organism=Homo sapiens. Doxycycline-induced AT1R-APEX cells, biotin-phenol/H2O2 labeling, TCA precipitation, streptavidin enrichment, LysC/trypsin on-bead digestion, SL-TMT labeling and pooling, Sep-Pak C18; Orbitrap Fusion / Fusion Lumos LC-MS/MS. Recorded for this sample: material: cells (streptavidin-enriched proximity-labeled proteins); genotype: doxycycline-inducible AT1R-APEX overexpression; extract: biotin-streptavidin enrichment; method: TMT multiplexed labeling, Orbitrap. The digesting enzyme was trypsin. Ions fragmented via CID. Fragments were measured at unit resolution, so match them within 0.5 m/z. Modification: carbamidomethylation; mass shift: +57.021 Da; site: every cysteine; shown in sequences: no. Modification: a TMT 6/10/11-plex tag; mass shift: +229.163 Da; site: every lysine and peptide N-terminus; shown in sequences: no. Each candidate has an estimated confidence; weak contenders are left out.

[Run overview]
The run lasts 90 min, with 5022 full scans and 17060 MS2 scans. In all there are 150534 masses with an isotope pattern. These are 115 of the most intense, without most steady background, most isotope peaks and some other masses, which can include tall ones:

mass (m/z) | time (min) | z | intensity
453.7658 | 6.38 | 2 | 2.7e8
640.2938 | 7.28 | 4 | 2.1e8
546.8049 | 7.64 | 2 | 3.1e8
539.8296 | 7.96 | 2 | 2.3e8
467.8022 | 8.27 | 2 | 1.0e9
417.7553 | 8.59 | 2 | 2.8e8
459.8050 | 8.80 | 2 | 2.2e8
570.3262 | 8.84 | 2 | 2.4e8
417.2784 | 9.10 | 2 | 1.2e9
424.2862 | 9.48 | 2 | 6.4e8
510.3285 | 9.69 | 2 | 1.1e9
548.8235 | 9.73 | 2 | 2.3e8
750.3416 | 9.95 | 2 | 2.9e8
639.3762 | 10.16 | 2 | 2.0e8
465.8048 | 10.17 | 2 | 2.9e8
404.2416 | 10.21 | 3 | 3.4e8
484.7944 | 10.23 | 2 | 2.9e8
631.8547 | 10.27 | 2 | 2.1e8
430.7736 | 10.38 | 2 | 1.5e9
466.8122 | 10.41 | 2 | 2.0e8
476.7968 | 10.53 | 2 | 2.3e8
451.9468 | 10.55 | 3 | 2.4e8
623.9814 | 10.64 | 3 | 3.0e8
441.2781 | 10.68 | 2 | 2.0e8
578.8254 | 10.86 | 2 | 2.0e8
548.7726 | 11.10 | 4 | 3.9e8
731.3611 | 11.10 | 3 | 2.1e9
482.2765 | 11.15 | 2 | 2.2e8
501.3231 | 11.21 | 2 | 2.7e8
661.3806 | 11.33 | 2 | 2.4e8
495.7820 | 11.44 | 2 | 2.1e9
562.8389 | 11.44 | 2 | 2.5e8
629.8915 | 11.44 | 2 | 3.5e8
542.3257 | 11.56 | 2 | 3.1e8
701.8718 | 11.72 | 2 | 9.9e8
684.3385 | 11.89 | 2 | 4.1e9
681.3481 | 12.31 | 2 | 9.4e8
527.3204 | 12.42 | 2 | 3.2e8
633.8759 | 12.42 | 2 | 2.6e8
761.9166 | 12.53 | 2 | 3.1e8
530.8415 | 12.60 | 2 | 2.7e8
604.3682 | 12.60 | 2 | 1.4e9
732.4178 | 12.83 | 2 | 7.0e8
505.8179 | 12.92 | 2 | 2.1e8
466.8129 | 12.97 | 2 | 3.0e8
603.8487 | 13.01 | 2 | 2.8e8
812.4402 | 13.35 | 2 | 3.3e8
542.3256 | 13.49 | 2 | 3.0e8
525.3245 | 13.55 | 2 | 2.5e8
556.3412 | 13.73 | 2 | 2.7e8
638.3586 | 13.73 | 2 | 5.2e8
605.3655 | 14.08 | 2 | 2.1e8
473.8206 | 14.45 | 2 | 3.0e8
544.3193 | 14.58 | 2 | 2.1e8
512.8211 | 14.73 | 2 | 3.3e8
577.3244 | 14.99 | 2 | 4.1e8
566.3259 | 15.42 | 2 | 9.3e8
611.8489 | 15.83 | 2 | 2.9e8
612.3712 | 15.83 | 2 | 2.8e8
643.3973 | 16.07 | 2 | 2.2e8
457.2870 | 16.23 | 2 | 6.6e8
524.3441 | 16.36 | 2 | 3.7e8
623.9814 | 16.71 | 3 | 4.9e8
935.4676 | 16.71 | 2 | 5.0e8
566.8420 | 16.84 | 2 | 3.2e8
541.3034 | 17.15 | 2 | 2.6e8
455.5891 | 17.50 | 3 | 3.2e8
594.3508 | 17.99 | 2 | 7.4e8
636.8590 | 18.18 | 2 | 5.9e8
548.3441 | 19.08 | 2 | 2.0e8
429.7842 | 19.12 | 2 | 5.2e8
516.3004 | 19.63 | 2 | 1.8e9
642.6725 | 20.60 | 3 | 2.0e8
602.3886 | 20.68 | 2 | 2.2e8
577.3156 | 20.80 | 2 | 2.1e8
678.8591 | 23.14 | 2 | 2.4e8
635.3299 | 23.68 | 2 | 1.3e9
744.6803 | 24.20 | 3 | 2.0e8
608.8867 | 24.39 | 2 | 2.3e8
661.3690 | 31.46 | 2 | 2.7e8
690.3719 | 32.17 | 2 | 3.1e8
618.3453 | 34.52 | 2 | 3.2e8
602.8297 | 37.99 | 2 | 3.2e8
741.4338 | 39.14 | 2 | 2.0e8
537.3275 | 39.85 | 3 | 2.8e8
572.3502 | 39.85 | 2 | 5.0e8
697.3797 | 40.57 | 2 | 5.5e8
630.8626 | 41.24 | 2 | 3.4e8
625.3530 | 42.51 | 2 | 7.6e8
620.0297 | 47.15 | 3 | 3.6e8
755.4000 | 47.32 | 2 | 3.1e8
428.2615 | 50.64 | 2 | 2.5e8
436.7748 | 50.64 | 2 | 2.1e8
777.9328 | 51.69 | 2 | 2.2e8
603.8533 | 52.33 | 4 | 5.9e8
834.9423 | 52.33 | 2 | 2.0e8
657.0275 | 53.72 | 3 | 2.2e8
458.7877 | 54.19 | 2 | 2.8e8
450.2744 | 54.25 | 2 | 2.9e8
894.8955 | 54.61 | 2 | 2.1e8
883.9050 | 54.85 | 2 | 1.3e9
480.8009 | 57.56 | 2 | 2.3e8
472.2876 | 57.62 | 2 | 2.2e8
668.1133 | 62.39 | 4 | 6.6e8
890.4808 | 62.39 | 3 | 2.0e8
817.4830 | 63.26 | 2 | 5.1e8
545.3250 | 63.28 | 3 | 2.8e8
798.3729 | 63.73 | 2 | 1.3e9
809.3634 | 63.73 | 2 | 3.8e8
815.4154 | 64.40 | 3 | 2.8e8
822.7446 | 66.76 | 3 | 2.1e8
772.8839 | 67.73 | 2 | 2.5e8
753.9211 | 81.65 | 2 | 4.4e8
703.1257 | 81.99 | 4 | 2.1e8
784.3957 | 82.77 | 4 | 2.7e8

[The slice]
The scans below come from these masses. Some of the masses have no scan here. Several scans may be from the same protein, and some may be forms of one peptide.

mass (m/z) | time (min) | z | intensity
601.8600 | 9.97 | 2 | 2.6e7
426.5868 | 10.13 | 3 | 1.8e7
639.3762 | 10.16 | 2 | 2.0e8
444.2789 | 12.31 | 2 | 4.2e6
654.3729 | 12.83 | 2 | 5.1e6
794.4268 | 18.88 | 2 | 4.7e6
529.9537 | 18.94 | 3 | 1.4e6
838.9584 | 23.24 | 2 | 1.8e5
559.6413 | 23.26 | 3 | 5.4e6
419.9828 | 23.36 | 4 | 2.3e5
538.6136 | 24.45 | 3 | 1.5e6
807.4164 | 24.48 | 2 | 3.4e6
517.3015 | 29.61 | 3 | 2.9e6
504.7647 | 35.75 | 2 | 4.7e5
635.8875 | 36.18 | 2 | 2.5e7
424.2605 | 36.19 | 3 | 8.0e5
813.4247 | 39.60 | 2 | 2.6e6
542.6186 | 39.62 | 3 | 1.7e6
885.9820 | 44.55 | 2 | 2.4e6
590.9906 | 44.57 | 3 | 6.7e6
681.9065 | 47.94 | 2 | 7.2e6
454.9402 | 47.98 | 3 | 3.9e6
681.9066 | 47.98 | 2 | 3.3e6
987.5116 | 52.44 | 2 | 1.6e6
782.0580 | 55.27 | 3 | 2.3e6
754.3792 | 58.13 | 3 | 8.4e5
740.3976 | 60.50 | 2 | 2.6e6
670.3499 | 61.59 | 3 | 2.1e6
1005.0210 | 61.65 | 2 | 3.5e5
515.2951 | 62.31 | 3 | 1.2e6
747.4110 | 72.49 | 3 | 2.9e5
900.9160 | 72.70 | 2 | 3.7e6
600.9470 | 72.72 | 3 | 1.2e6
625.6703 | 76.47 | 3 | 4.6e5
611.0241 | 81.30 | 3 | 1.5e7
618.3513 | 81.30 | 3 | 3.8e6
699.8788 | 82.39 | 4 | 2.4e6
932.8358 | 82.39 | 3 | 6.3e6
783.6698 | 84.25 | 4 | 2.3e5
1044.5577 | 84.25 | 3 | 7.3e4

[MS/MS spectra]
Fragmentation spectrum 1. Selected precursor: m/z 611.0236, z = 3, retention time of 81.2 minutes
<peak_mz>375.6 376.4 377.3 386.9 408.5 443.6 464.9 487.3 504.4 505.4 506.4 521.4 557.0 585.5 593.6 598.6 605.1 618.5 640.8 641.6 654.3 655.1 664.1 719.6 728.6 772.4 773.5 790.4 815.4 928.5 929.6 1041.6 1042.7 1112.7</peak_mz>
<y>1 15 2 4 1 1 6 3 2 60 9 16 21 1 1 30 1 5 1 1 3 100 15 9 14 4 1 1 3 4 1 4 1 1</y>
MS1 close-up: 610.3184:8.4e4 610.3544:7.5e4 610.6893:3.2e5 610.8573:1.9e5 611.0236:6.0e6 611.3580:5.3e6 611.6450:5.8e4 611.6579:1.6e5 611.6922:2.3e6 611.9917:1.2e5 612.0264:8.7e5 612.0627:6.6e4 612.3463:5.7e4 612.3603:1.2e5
Hits:
#1 NQVEDLLATLEK	confident
From: Nicastrin (NCSTN, Q92542)
Fragment ions:
376.4 → y1
377.3 → y1 13C
464.9 → b6++
487.3 → y2-H2O
505.4 → y2
506.4 → y2 13C
521.4 → b7++
557.0 → b8++
598.6 → b9-H2O++
618.5 → y3
655.1 → b10-H2O++
664.1 → b10++
719.6 → y4 or b11-H2O++
728.6 → b11++
772.4 → y5-H2O
773.5 → y5-H2O 13C
815.4 → b5
928.5 → b6
929.6 → b6 13C
1041.6 → b7
1042.7 → b7 13C
1112.7 → b8

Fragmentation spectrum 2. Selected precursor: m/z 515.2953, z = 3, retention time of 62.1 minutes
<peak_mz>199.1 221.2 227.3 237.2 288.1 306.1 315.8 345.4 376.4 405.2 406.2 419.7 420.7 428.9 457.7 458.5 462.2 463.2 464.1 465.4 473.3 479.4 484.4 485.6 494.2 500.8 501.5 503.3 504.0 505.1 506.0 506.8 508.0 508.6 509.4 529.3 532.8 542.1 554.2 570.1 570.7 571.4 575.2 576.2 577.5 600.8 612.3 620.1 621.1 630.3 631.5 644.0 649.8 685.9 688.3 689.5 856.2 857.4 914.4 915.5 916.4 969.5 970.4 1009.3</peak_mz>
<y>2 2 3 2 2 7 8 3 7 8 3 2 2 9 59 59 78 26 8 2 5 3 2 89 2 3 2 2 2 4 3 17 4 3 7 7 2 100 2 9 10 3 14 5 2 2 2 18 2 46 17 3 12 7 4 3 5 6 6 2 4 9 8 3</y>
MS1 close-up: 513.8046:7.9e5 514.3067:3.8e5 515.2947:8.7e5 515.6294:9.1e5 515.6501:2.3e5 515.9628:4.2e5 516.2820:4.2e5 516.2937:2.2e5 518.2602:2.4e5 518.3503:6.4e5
Hits:
#1 GEITPELLGVMR	confident
From: Guanine nucleotide-binding protein G(z) subunit alpha (GNAZ, P19086)
Fragment ions:
306.1 → y2
405.2 → y3
406.2 → y3 13C
428.9 → b6++
457.7 → y8++
462.2 → y4
463.2 → y4 13C
485.6 → b7++
529.3 → b3
542.1 → b8++
570.7 → b9++
575.2 → y5
576.2 → y5 13C
612.3 → b4-H2O
620.1 → b10++
630.3 → b4
688.3 → y6
914.4 → y8
915.5 → y8 13C
969.5 → b7

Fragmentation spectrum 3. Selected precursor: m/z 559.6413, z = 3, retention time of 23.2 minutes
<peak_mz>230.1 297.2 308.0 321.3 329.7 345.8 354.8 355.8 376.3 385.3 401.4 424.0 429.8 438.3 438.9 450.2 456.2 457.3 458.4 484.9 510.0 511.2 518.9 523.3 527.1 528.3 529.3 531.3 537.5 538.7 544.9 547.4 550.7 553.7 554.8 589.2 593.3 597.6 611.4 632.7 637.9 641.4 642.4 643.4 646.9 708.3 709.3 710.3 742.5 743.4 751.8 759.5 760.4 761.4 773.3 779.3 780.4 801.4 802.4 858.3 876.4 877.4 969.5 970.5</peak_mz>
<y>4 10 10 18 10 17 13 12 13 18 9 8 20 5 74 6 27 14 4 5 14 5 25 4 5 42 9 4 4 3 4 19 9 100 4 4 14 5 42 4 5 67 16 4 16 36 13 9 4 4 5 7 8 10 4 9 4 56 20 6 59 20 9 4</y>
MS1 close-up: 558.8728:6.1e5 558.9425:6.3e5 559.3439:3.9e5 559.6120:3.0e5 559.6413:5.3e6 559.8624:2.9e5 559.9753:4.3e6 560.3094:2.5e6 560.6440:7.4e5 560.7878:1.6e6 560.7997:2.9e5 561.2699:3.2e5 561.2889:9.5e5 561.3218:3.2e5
Hits:
#1 NLALCPAN[Deamidated]HAPLR	confident
From: Catenin beta-1 (CTNNB1, P35222)
Fragment ions:
297.2 → y5++
321.3 → b4++
354.8 → y6++
385.3 → y3
401.4 → b5++
438.3 → y4-H2O
438.9 → y8++
456.2 → y4
518.9 → y9++
528.3 → b3
529.3 → b3 13C
553.7 → precursor-H2O+++
593.3 → y5
611.4 → b9++
637.9 → b10-H2O++
641.4 → b4
642.4 → b4 13C
646.9 → b10++
708.3 → y6
709.3 → y6 13C
751.8 → b12++
779.3 → y7
780.4 → y7 13C
801.4 → b5
802.4 → b5 13C
876.4 → y8
877.4 → y8 13C
969.5 → b7
970.5 → b7 13C

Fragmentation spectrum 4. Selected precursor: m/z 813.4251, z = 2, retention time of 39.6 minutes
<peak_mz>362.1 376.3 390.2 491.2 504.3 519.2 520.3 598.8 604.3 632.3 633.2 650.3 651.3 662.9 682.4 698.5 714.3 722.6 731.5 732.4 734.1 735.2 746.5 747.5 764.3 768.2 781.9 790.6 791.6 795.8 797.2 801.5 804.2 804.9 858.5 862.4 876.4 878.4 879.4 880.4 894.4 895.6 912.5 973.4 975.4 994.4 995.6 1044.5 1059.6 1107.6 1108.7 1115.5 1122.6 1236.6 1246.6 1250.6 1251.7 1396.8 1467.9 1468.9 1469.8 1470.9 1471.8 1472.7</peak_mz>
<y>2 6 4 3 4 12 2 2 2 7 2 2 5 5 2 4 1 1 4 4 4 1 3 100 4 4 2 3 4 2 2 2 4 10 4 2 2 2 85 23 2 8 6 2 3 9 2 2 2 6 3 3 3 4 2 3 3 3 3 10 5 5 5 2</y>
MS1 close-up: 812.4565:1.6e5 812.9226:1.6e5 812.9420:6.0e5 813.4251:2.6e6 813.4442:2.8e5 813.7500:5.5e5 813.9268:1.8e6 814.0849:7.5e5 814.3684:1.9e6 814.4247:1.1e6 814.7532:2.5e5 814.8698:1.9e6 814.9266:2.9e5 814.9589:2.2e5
Hits:
#1 CEIDPMFQK	confident
From: Condensin complex subunit 2 (NCAPH, Q15003)
Fragment ions:
376.3 → y1
390.2 → b1
491.2 → a2
504.3 → y2
519.2 → b2
520.3 → b2 13C
632.3 → b3
633.2 → b3 13C
651.3 → y3
747.5 → b4
879.4 → y5
880.4 → y5 13C
975.4 → b6
994.4 → y6
995.6 → y6 13C
1107.6 → y7
1108.7 → y7 13C
1122.6 → b7
1236.6 → y8
1250.6 → b8
1251.7 → b8 13C

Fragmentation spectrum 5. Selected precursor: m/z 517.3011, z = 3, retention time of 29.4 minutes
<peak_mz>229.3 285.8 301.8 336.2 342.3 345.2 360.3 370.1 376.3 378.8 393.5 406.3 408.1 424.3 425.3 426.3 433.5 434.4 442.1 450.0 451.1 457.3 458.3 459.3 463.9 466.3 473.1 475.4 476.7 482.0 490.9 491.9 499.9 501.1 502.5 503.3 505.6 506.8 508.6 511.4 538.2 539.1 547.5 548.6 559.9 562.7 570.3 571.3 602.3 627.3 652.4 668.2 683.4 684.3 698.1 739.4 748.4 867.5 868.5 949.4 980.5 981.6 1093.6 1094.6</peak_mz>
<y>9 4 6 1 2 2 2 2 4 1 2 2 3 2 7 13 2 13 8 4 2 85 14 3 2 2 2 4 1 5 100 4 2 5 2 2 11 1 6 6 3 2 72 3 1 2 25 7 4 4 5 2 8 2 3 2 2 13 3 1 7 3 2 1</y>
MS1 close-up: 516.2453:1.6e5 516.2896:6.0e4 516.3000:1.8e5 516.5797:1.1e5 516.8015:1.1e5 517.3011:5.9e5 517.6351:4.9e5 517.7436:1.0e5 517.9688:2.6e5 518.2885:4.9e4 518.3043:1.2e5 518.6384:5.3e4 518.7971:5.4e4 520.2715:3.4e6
Hits:
#1 PVPESQLLPGQR	confident
From: Tyrosine-protein kinase Lyn (LYN, P07948)
Fragment ions:
229.3 → y4++
360.3 → y3
425.3 → b6-H2O++
426.3 → b2
434.4 → b6++
457.3 → y4
458.3 → y4 13C
490.9 → b7++
505.6 → y9-H2O++ or y9-NH3++
547.5 → b8++
562.7 → y10++
570.3 → y5
571.3 → y5 13C
652.4 → b4
683.4 → y6
684.3 → y6 13C
739.4 → b5
867.5 → b6
868.5 → b6 13C
980.5 → b7
981.6 → b7 13C
1093.6 → b8
1094.6 → b8 13C

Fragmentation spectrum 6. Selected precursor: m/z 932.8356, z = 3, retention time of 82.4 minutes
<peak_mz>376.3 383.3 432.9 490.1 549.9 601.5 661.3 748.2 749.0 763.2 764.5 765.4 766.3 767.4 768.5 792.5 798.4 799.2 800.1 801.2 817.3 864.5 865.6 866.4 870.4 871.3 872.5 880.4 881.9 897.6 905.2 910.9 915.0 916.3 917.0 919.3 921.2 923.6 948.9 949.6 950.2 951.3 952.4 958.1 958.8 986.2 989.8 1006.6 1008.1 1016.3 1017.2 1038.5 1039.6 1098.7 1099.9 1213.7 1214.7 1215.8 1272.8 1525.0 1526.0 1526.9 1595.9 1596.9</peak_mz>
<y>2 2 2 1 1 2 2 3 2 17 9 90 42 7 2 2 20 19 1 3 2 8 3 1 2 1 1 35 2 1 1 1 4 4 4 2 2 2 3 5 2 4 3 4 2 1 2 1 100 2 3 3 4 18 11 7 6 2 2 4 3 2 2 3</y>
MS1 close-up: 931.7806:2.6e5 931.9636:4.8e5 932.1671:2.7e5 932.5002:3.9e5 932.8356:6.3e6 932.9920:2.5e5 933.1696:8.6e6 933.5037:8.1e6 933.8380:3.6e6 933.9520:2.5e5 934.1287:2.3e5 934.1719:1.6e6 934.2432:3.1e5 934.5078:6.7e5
Hits:
#1 LVVDLTDIDPDVAYSSVPYEK	confident
From: Leukotriene A-4 hydrolase (LTA4H, P09960)
Fragment ions:
763.2 → b12++
765.4 → y4
766.3 → y4 13C
798.4 → b13++
864.5 → y5
865.6 → y5 13C
870.4 → b6
871.3 → b6 13C
880.4 → b14++
951.3 → y6
952.4 → y6 13C
958.1 → b16-H2O++
1038.5 → y7
1098.7 → b8
1099.9 → b8 13C
1213.7 → b9
1214.7 → b9 13C
1525.0 → b12
1526.0 → b12 13C

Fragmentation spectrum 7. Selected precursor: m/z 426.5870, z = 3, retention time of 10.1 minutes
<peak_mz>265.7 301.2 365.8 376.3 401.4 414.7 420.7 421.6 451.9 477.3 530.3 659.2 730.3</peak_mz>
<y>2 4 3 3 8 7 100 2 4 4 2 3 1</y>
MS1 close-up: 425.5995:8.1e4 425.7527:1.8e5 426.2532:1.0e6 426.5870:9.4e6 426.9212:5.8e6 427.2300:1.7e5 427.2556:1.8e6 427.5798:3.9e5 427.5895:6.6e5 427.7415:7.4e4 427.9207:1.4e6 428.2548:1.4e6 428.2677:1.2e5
Hits:
#1 NLSDAATK	confident
From: Catenin beta-1 (CTNNB1, P35222)
Fragment ions:
301.2 → y4-H2O++
365.8 → b5++
376.3 → y1
401.4 → b6++
420.7 → precursor-H2O+++
451.9 → b7++
477.3 → y2
659.2 → b4
730.3 → b5

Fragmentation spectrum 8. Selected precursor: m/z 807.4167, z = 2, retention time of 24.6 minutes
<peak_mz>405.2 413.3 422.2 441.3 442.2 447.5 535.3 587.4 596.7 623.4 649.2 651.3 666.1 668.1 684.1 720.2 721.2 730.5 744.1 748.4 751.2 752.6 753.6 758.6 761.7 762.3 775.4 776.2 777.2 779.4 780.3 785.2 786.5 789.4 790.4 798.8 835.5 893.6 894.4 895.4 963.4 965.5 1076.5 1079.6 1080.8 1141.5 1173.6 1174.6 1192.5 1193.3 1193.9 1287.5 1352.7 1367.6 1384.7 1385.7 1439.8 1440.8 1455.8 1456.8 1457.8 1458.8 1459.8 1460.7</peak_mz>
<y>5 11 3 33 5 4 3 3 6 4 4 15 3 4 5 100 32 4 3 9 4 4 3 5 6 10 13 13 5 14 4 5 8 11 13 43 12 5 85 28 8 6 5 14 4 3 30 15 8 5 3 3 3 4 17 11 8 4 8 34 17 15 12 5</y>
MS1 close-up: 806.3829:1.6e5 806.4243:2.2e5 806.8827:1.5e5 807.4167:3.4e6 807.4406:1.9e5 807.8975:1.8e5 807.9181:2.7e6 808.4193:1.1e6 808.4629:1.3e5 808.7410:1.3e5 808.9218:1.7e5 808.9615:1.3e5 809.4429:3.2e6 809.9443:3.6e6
Hits:
#1 PNPLQDANLCSR	confident
From: ATP-binding cassette sub-family C member 4 (ABCC4, O15439)
Fragment ions:
405.2 → y3-NH3
413.3 → a2
422.2 → y3
441.3 → b2
442.2 → b2 13C
535.3 → y4
587.4 → y10++
623.4 → a4
649.2 → y5
651.3 → b4
720.2 → y6
721.2 → y6 13C
762.3 → b5-NH3
779.4 → b5
780.3 → b5 13C
798.8 → precursor-H2O++
835.5 → y7
894.4 → b6
895.4 → b6 13C
963.4 → y8
965.5 → b7
1076.5 → y9
1079.6 → b8
1080.8 → b8 13C
1173.6 → y10
1192.5 → b9
1193.3 → b9 13C
1287.5 → y11
1352.7 → b10
1439.8 → b11
1440.8 → b11 13C

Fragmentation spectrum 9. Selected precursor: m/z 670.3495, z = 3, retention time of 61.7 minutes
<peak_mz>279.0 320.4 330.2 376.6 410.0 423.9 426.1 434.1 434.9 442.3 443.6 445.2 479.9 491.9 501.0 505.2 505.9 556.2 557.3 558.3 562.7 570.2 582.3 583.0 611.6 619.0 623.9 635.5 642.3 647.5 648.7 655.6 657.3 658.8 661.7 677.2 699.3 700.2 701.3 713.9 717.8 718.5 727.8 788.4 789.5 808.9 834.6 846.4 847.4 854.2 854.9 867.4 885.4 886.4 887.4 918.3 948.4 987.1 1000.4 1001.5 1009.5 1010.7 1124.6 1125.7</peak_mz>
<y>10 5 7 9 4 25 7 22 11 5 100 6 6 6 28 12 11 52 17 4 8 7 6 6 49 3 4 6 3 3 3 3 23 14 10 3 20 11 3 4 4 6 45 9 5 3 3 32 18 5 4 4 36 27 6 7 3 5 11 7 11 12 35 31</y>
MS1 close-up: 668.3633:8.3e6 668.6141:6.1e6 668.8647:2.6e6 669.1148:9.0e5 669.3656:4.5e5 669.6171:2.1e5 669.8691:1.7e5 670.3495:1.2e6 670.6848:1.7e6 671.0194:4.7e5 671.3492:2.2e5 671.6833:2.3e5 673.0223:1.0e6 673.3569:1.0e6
Hits:
#1 IVQEFYDPMTPVNAR	confident
From: Claudin-1 (CLDN1, O95832)
Fragment ions:
434.1 → y8-H2O++
442.3 → b2
443.6 → y8++
501.0 → y9++
505.2 → b6++
556.2 → y5
557.3 → y5 13C
562.7 → b7++
570.2 → b3
582.3 → y10++
611.6 → b8++
657.3 → y6
699.3 → b4
700.2 → b4 13C
727.8 → b10++
788.4 → y7
789.5 → y7 13C
846.4 → b5
847.4 → b5 13C
867.4 → y8-H2O
885.4 → y8
1000.4 → y9
1001.5 → y9 13C
1009.5 → b6
1124.6 → b7
1125.7 → b7 13C

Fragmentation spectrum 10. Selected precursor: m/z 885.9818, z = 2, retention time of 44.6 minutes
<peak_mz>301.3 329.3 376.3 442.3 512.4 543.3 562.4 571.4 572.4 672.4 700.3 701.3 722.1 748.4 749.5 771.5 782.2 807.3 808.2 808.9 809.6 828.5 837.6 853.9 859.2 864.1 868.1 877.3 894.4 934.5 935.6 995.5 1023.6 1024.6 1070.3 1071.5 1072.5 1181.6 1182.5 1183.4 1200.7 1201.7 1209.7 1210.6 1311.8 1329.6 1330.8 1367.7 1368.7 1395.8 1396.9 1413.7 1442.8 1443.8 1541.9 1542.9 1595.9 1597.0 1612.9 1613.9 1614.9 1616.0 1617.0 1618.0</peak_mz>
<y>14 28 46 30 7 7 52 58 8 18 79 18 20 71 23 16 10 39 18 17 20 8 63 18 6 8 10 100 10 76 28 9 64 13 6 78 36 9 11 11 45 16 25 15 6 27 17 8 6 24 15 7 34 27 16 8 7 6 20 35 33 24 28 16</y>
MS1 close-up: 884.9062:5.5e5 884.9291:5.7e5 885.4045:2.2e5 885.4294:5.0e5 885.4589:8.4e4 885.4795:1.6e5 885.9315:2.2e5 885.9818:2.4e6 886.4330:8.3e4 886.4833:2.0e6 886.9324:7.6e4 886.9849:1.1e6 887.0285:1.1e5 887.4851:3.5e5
Hits:
#1 VLEEHGEWWK	confident
From: Tyrosine-protein kinase Lyn (LYN, P07948)
Fragment ions:
301.3 → a1
329.3 → b1
376.3 → y1
442.3 → b2
512.4 → b7++
543.3 → a3
562.4 → y2
571.4 → b3
572.4 → b3 13C
672.4 → a4
700.3 → b4
701.3 → b4 13C
722.1 → y9++
748.4 → y3
749.5 → y3 13C
837.6 → b5
894.4 → b6
934.5 → y5
935.6 → y5 13C
995.5 → a7
1023.6 → b7
1024.6 → b7 13C
1071.5 → y6
1072.5 → y6 13C
1181.6 → a8
1200.7 → y7
1201.7 → y7 13C
1209.7 → b8
1210.6 → b8 13C
1311.8 → y8-H2O
1329.6 → y8
1330.8 → y8 13C
1367.7 → a9
1395.8 → b9
1396.9 → b9 13C
1442.8 → y9
1443.8 → y9 13C

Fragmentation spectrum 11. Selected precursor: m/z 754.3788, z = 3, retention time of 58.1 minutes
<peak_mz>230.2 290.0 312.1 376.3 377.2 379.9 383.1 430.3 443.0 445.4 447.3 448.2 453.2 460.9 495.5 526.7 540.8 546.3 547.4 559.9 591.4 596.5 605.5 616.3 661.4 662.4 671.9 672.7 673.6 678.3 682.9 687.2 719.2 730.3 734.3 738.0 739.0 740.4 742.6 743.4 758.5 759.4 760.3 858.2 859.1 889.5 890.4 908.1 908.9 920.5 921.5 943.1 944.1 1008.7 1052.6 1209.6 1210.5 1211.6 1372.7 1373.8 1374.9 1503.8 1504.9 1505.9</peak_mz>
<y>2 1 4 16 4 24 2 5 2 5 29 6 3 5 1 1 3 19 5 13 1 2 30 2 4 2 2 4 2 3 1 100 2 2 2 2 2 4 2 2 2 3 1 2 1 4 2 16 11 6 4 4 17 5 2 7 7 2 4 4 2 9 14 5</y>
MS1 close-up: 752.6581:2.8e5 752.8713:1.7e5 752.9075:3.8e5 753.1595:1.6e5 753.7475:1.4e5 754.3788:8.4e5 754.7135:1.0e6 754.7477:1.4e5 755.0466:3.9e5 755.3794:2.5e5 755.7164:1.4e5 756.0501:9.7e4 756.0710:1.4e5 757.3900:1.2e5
Hits:
#1 SLPTEYCEYMPDVAK	confident
From: Density-regulated protein (DENR, O43583)
Fragment ions:
376.3 → y1
377.2 → y1 13C
379.9 → y5++
445.4 → y6++
447.3 → y2
448.2 → y2 13C
540.8 → b7++
546.3 → y3
547.4 → y3 13C
605.5 → b8++
661.4 → y4
662.4 → y4 13C
687.2 → b9++
743.4 → b10-H2O++
889.5 → y6
890.4 → y6 13C
908.1 → b13++
920.5 → b6
921.5 → b6 13C
1052.6 → y7
1209.6 → b8
1210.5 → b8 13C
1372.7 → b9
1373.8 → b9 13C
1503.8 → b10
1504.9 → y10
1505.9 → y10 13C

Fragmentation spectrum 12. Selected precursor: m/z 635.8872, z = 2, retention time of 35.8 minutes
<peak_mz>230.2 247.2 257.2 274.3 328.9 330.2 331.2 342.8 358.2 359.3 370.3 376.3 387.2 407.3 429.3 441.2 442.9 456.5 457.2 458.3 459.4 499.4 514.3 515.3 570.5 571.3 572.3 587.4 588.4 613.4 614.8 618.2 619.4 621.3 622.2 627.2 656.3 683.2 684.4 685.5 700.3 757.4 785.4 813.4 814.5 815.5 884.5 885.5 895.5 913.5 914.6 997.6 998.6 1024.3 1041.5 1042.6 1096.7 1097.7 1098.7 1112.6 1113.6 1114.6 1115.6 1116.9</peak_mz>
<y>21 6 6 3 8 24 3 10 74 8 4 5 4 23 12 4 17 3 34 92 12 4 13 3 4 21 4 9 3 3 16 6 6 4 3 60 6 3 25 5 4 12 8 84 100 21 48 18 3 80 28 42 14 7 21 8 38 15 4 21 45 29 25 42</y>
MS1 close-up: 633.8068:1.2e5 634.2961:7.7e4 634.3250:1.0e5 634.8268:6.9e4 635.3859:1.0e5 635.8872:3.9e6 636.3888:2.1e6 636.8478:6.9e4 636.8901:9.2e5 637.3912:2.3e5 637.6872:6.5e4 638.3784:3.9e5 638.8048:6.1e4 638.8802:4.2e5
Hits:
#1 QVGGIEALVR	confident
From: Catenin beta-1 (CTNNB1, P35222)
Fragment ions:
257.2 → y2-NH3
274.3 → y2
330.2 → a1
358.2 → b1
359.3 → b1 13C
387.2 → y3
429.3 → a2
441.2 → y4-NH3
457.2 → b2
458.3 → y4
459.4 → y4 13C
514.3 → b3
515.3 → b3 13C
571.3 → b4
572.3 → b4 13C
587.4 → y5
588.4 → y5 13C
627.2 → precursor-H2O++
684.4 → b5
685.5 → b5 13C
700.3 → y6
757.4 → y7
785.4 → a6
813.4 → b6
814.5 → y8
815.5 → y8 13C
884.5 → b7
885.5 → b7 13C
895.5 → y9-H2O
913.5 → y9
914.6 → y9 13C
997.6 → b8
998.6 → b8 13C
1096.7 → b9
1097.7 → b9 13C

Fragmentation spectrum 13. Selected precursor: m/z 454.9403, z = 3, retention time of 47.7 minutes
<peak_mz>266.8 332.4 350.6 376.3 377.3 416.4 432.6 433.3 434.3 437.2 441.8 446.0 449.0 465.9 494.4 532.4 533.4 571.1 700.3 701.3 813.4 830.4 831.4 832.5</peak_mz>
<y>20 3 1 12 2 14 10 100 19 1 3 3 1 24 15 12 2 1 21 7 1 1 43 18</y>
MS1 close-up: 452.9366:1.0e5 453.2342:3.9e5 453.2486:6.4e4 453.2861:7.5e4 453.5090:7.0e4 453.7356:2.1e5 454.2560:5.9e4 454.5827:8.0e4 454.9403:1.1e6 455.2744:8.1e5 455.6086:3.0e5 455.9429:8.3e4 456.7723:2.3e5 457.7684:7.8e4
Hits:
#1 LIDEMVGK	confident
From: Protein XRP2 (RP2, O75695)
Fragment ions:
266.8 → y3++
332.4 → y4++
376.3 → y1
377.3 → y1 13C
416.4 → b5++
433.3 → y2
434.3 → y2 13C
465.9 → b6++
494.4 → b7++
532.4 → y3
533.4 → y3 13C
700.3 → b4
701.3 → b4 13C
831.4 → b5
832.5 → b5 13C

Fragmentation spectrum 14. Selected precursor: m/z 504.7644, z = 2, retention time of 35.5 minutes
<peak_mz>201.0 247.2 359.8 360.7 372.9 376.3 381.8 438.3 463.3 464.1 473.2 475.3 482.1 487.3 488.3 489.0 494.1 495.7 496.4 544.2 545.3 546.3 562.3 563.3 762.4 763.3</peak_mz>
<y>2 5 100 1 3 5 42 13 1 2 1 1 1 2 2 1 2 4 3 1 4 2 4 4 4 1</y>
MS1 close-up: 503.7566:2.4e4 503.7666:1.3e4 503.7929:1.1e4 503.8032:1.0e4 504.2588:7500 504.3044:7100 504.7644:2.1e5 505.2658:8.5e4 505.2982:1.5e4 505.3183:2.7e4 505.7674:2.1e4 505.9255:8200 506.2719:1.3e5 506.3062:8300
Hits: unassigned

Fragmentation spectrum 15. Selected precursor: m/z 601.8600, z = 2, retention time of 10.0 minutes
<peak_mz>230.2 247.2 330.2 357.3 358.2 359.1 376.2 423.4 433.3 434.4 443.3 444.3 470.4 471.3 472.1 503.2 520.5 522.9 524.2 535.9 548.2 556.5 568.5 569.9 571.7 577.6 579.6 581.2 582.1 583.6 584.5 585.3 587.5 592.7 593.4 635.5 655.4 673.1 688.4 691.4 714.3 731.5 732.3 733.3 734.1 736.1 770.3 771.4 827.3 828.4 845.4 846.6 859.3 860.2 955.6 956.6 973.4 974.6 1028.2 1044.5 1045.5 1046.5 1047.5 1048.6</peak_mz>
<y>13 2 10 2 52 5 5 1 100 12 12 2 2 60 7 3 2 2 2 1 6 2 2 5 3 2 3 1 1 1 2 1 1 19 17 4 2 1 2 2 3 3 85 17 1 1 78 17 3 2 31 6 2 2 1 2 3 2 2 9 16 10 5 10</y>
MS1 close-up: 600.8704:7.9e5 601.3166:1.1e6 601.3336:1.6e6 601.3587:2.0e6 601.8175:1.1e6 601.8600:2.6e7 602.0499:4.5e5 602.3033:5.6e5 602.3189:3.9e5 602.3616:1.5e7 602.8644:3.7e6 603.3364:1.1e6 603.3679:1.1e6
Hits:
#1 QLPSDGK	confident
From: ATP-binding cassette sub-family C member 4 (ABCC4, O15439)
Fragment ions:
330.2 → a1
358.2 → b1
376.2 → y1
433.3 → y2
434.4 → y2 13C
443.3 → a2
471.3 → b2
472.1 → b2 13C
548.2 → y3
592.7 → precursor-H2O++
655.4 → b4
714.3 → y5-H2O
732.3 → y5
733.3 → y5 13C
770.3 → b5
771.4 → b5 13C
827.3 → b6
845.4 → y6
846.6 → y6 13C

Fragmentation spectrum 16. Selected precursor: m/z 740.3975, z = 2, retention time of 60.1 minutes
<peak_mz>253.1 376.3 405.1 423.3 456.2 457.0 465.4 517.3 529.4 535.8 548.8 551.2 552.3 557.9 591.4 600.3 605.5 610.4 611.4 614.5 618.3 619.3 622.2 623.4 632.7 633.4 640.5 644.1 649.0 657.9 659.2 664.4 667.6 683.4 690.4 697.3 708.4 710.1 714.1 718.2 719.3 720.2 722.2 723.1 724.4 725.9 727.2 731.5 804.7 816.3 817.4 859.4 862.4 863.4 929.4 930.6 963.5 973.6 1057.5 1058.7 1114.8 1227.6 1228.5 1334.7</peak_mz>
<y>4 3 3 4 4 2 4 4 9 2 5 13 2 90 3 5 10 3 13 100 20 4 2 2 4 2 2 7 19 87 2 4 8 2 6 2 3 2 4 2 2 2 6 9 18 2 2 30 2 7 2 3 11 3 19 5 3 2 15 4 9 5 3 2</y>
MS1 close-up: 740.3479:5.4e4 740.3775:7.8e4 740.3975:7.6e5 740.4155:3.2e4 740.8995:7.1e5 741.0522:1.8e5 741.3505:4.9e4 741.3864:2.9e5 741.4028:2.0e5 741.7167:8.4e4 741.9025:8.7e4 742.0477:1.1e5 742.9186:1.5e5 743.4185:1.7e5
Hits:
#1 ASETPTLQGLSF	confident
From: ATP-binding cassette sub-family C member 4 (ABCC4, O15439)
Fragment ions:
253.1 → y2
405.1 → y4-H2O
423.3 → y4
517.3 → b3
551.2 → y5
552.3 → y5 13C
600.3 → b4-H2O
618.3 → b4
619.3 → b4 13C
664.4 → y6
697.3 → b5-H2O
731.5 → precursor-H2O++
816.3 → b6
817.4 → b6 13C
862.4 → y8
863.4 → y8 13C
929.4 → b7
930.6 → b7 13C
963.5 → y9
1057.5 → b8
1058.7 → b8 13C
1227.6 → b10
1228.5 → b10 13C

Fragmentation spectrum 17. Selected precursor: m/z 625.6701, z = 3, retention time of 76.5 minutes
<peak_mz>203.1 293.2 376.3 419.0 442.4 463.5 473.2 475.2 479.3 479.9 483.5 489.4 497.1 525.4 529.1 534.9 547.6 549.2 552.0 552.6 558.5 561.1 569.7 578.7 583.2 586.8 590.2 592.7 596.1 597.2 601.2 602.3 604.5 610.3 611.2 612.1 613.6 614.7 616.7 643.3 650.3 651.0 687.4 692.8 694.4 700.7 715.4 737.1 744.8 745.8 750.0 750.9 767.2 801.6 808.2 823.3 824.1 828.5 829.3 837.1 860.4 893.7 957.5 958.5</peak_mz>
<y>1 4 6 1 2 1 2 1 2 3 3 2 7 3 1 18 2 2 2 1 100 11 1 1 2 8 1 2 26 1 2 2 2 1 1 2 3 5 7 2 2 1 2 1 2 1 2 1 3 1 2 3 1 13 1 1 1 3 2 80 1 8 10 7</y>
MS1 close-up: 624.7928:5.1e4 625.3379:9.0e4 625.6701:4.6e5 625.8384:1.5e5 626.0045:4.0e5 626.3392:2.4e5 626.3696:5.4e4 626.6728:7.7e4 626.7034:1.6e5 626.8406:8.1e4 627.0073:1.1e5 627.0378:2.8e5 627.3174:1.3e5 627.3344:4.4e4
Hits:
#1 LLGHWEEAAHDLALA	confident
From: Hsc70-interacting protein (ST13, P50502) (or a close relative)
Fragment ions:
483.5 → b6++
534.9 → b12+++
558.5 → b13+++
596.1 → b14+++
613.6 → y11++
744.8 → b11++
801.6 → b12++
837.1 → b13++
893.7 → b14++

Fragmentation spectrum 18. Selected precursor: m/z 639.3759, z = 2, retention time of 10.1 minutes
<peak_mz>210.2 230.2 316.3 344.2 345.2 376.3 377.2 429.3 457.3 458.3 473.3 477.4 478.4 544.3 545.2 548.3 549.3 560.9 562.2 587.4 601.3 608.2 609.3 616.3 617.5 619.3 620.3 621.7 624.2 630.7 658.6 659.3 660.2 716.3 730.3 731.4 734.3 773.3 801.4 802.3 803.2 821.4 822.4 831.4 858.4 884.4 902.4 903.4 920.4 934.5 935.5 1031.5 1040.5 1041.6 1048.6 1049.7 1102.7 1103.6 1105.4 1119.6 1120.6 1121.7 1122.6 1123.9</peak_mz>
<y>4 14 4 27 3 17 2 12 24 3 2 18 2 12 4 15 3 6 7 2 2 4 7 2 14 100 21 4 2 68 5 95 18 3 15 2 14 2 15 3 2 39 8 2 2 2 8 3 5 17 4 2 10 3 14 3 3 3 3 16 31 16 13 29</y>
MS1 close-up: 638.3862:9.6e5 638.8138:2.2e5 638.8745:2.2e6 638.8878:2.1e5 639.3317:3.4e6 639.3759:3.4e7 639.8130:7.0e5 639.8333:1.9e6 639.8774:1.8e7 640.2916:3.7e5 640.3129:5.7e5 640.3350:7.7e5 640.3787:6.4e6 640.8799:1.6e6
The same neutral mass as scan 7, at another charge and at about the same time. Recurring here: scan 7's b4, b5, y1 and y2.
Hits:
#1 NLSDAATK	confident
From: Catenin beta-1 (CTNNB1, P35222)
Fragment ions:
316.3 → a1
344.2 → b1
376.3 → y1
377.2 → y1 13C
429.3 → a2
457.3 → b2
458.3 → b2 13C
477.4 → y2
478.4 → y2 13C
544.3 → b3
545.2 → b3 13C
548.3 → y3
549.3 → y3 13C
601.3 → y4-H2O
619.3 → y4
620.3 → y4 13C
630.7 → precursor-H2O++
659.3 → b4
660.2 → b4 13C
716.3 → y5-H2O
730.3 → b5
731.4 → b5 13C
734.3 → y5
801.4 → b6
802.3 → b6 13C
821.4 → y6
822.4 → y6 13C
884.4 → b7-H2O
902.4 → b7
903.4 → b7 13C
934.5 → y7
935.5 → y7 13C

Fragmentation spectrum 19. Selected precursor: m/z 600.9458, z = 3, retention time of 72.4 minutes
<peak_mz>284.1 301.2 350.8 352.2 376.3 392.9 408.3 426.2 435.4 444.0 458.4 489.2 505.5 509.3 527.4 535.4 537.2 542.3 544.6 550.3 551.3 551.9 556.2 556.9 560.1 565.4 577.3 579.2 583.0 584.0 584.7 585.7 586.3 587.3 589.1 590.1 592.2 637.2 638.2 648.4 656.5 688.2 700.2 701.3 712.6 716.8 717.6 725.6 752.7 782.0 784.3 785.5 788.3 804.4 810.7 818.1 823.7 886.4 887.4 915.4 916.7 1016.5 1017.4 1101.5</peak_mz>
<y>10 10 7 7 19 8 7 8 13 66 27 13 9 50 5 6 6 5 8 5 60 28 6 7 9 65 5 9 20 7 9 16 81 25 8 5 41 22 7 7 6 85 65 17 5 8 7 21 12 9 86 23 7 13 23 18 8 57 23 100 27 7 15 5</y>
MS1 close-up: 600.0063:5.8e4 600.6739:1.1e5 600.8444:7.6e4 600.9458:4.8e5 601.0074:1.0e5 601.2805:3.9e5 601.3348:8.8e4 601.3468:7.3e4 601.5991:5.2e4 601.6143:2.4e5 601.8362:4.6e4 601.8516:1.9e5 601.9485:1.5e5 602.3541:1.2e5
Hits:
#1 DYEFMWNPHLGY	confident
From: Creatine kinase B-type (CKB, P12277)
Fragment ions:
350.8 → y6++
352.2 → y3
392.9 → b4++
444.0 → y7++
458.4 → b5++
489.2 → y4
509.3 → y8++
542.3 → b6-H2O++
551.3 → b6++
583.0 → y9++
586.3 → y5
587.3 → y5 13C
637.2 → b3
638.2 → b3 13C
700.2 → y6
701.3 → y6 13C
725.6 → b9++
782.0 → b10++
784.3 → b4
785.5 → b4 13C
810.7 → b11++
886.4 → y7
915.4 → b5
1017.4 → y8
1101.5 → b6

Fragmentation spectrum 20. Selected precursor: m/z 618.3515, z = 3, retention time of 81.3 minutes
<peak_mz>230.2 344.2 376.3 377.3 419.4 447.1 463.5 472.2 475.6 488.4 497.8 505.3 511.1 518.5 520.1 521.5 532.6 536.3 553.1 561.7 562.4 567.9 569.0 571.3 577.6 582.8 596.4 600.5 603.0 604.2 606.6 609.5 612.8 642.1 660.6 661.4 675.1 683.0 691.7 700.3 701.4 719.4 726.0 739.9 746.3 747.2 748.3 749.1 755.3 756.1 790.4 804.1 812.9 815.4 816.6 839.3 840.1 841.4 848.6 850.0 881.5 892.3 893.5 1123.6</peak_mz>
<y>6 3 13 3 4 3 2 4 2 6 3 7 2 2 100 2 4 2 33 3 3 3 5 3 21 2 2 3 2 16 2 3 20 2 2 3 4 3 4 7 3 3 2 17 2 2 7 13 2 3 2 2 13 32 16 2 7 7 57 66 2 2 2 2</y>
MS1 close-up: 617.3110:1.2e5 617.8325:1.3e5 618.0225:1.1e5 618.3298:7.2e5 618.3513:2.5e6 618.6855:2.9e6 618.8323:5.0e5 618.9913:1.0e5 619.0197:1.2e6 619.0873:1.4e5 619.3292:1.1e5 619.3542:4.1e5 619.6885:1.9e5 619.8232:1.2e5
Hits: unidentified

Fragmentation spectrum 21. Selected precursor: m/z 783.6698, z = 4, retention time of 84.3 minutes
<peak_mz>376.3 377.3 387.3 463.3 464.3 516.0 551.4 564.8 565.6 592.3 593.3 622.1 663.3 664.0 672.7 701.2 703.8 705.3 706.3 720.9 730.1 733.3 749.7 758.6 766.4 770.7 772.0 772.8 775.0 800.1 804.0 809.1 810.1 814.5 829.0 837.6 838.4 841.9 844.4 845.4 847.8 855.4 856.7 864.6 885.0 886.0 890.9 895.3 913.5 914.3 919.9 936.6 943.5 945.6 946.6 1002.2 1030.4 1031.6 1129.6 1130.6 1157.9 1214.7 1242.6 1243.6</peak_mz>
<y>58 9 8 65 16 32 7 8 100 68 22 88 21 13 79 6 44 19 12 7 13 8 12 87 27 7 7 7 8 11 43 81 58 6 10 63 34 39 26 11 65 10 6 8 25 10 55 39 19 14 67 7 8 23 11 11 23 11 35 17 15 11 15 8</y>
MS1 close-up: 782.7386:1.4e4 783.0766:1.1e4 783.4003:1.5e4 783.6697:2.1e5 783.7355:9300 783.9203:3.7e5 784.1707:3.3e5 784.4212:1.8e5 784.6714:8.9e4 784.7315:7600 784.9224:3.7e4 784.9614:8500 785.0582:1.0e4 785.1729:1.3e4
Hits:
#1 EEDLQWVLTDGPNPPYMVLLESK	fairly confident
From: Nicastrin (NCSTN, Q92542)
Fragment ions:
376.3 → y1
377.3 → y1 13C
463.3 → y2
464.3 → y2 13C
592.3 → y3
593.3 → y3 13C
705.3 → y4
758.6 → b11++
800.1 → y12-H2O++
809.1 → y12++
837.6 → y13++
844.4 → b5
845.4 → b5 13C
895.3 → y14++
936.6 → y15-H2O++
945.6 → y15++
1002.2 → y16++
1030.4 → b6
1129.6 → b7
1130.6 → b7 13C
1157.9 → b18++
1242.6 → b8
1243.6 → b8 13C

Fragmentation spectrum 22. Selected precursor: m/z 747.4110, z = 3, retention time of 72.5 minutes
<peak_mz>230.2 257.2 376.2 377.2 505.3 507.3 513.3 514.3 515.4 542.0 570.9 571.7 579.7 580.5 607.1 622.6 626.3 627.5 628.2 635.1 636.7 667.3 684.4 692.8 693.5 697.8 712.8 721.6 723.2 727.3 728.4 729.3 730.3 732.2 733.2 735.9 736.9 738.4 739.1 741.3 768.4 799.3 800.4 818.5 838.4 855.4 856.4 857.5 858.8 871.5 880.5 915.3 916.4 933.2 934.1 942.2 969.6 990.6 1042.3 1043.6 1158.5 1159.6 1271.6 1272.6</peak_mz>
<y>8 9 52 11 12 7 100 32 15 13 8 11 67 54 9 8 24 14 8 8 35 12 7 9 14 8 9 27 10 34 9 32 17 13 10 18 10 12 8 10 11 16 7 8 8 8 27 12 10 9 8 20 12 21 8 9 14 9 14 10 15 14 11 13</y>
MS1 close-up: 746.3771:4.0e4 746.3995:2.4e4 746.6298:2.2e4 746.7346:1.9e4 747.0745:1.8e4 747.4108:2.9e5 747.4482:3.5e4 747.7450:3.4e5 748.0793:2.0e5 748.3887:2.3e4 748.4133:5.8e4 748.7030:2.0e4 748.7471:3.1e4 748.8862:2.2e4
Hits:
#1 QENQWNELLETLHK	fairly confident
From: DENN domain-containing protein 1A (DENND1A, Q8TEH3)
Fragment ions:
257.2 → y2++
376.2 → y1
377.2 → y1 13C
513.3 → y2
514.3 → y2 13C
542.0 → y7++
570.9 → b7-H2O++
579.7 → b7++
626.3 → y3
636.7 → b8++
692.8 → b9++
727.3 → y4
728.4 → y4 13C
729.3 → b4
730.3 → b4 13C
741.3 → precursor-H2O+++
855.4 → b12-H2O++
856.4 → y5
857.5 → y5 13C
915.3 → b5
916.4 → b5 13C
933.2 → b13++ or y13-H2O++
942.2 → y13++
969.6 → y6
1158.5 → b7
1159.6 → b7 13C
1271.6 → b8

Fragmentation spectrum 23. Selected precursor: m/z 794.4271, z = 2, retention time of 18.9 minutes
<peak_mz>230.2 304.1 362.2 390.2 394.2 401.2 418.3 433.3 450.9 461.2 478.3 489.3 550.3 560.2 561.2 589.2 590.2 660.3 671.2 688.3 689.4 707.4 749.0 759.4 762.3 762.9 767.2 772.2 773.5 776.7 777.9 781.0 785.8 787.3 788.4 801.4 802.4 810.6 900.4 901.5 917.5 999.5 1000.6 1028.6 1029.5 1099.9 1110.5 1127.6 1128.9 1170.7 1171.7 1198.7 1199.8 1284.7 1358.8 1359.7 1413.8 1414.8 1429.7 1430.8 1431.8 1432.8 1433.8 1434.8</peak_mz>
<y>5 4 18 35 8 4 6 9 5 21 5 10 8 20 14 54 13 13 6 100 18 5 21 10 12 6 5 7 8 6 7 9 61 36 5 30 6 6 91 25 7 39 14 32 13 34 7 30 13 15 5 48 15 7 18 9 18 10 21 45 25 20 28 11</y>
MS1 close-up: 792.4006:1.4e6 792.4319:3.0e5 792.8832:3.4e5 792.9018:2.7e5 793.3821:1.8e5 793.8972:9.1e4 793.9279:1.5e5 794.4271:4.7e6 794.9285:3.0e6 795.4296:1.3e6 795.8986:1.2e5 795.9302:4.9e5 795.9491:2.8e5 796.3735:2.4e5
Hits:
#1 CAQVVLQAANER	confident
From: Fascin (FSCN1, Q16658)
Fragment ions:
304.1 → y2
362.2 → a1
390.2 → b1
418.3 → y3
433.3 → a2
450.9 → y8++
461.2 → b2
489.3 → y4
560.2 → y5
589.2 → b3
590.2 → b3 13C
660.3 → a4
688.3 → y6 or b4
759.4 → a5
785.8 → precursor-H2O++
787.3 → b5
788.4 → b5 13C
801.4 → y7
802.4 → y7 13C
900.4 → y8
901.5 → y8 13C
999.5 → y9
1000.6 → y9 13C
1028.6 → b7
1029.5 → b7 13C
1110.5 → y10-NH3
1127.6 → y10
1170.7 → b9
1171.7 → b9 13C
1198.7 → y11
1199.8 → y11 13C
1284.7 → b10
1413.8 → b11
1414.8 → b11 13C

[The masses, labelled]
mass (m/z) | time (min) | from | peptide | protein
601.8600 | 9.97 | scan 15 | QLPSDGK | ABCC4
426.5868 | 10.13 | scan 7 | NLSDAATK | CTNNB1
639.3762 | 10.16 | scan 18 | NLSDAATK | CTNNB1
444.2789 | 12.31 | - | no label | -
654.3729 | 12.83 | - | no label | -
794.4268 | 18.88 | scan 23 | CAQVVLQAANER | FSCN1
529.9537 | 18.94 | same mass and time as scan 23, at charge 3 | CAQVVLQAANER | FSCN1
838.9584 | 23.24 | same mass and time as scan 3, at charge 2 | NLALCPAN[Deamidated]HAPLR | CTNNB1
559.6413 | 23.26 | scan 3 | NLALCPAN[Deamidated]HAPLR | CTNNB1
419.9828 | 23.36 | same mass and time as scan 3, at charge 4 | NLALCPAN[Deamidated]HAPLR | CTNNB1
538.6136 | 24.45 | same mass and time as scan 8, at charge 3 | PNPLQDANLCSR | ABCC4
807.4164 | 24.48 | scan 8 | PNPLQDANLCSR | ABCC4
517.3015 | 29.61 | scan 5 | PVPESQLLPGQR | LYN
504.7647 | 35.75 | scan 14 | no label | -
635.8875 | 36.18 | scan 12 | QVGGIEALVR | CTNNB1
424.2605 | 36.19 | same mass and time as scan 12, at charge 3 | QVGGIEALVR | CTNNB1
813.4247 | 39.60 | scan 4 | CEIDPMFQK | NCAPH
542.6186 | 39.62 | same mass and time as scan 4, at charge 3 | CEIDPMFQK | NCAPH
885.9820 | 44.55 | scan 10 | VLEEHGEWWK | LYN
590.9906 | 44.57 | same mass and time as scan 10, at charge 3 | VLEEHGEWWK | LYN
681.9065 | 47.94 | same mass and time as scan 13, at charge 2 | LIDEMVGK | RP2
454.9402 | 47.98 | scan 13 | LIDEMVGK | RP2
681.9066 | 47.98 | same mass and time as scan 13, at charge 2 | LIDEMVGK | RP2
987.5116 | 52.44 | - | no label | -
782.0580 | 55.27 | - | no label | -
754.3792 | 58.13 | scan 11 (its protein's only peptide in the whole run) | SLPTEYCEYMPDVAK | DENR (rests on one peptide)
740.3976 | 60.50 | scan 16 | ASETPTLQGLSF | ABCC4
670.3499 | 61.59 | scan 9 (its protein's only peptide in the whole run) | IVQEFYDPMTPVNAR | CLDN1 (rests on one peptide)
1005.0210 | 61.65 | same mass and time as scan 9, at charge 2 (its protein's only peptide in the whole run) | IVQEFYDPMTPVNAR | CLDN1 (rests on one peptide)
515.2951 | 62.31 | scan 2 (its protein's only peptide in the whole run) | GEITPELLGVMR | GNAZ (rests on one peptide)
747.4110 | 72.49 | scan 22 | QENQWNELLETLHK | DENND1A
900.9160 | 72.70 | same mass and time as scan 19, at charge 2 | DYEFMWNPHLGY | CKB
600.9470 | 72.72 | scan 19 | DYEFMWNPHLGY | CKB
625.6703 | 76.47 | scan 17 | LLGHWEEAAHDLALA | ST13 (or a close relative)
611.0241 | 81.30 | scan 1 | NQVEDLLATLEK | NCSTN
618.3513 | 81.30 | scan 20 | no label | -
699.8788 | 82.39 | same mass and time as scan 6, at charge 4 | LVVDLTDIDPDVAYSSVPYEK | LTA4H
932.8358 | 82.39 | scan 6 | LVVDLTDIDPDVAYSSVPYEK | LTA4H
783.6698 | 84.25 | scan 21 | EEDLQWVLTDGPNPPYMVLLESK | NCSTN
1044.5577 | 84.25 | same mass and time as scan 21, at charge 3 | EEDLQWVLTDGPNPPYMVLLESK | NCSTN

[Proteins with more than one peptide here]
- Scans 1 and 21: 2 peptides of Nicastrin (NCSTN, Q92542). These scans cover residues 79-101 and 392-403 of its 709 residues.
- Scans 3, 7, 12 and 18: 3 peptides of Catenin beta-1 (CTNNB1, P35222). These scans cover residues 387-394, 440-449 and 516-528 of its 781 residues.
- Scans 5 and 10: 2 peptides of Tyrosine-protein kinase Lyn (LYN, P07948). These scans cover residues 44-55 and 92-101 of its 512 residues.
- Scans 8, 15 and 16: 3 peptides of ATP-binding cassette sub-family C member 4 (ABCC4, O15439). These scans cover residues 10-21, 401-407 and 422-433 of its 1325 residues.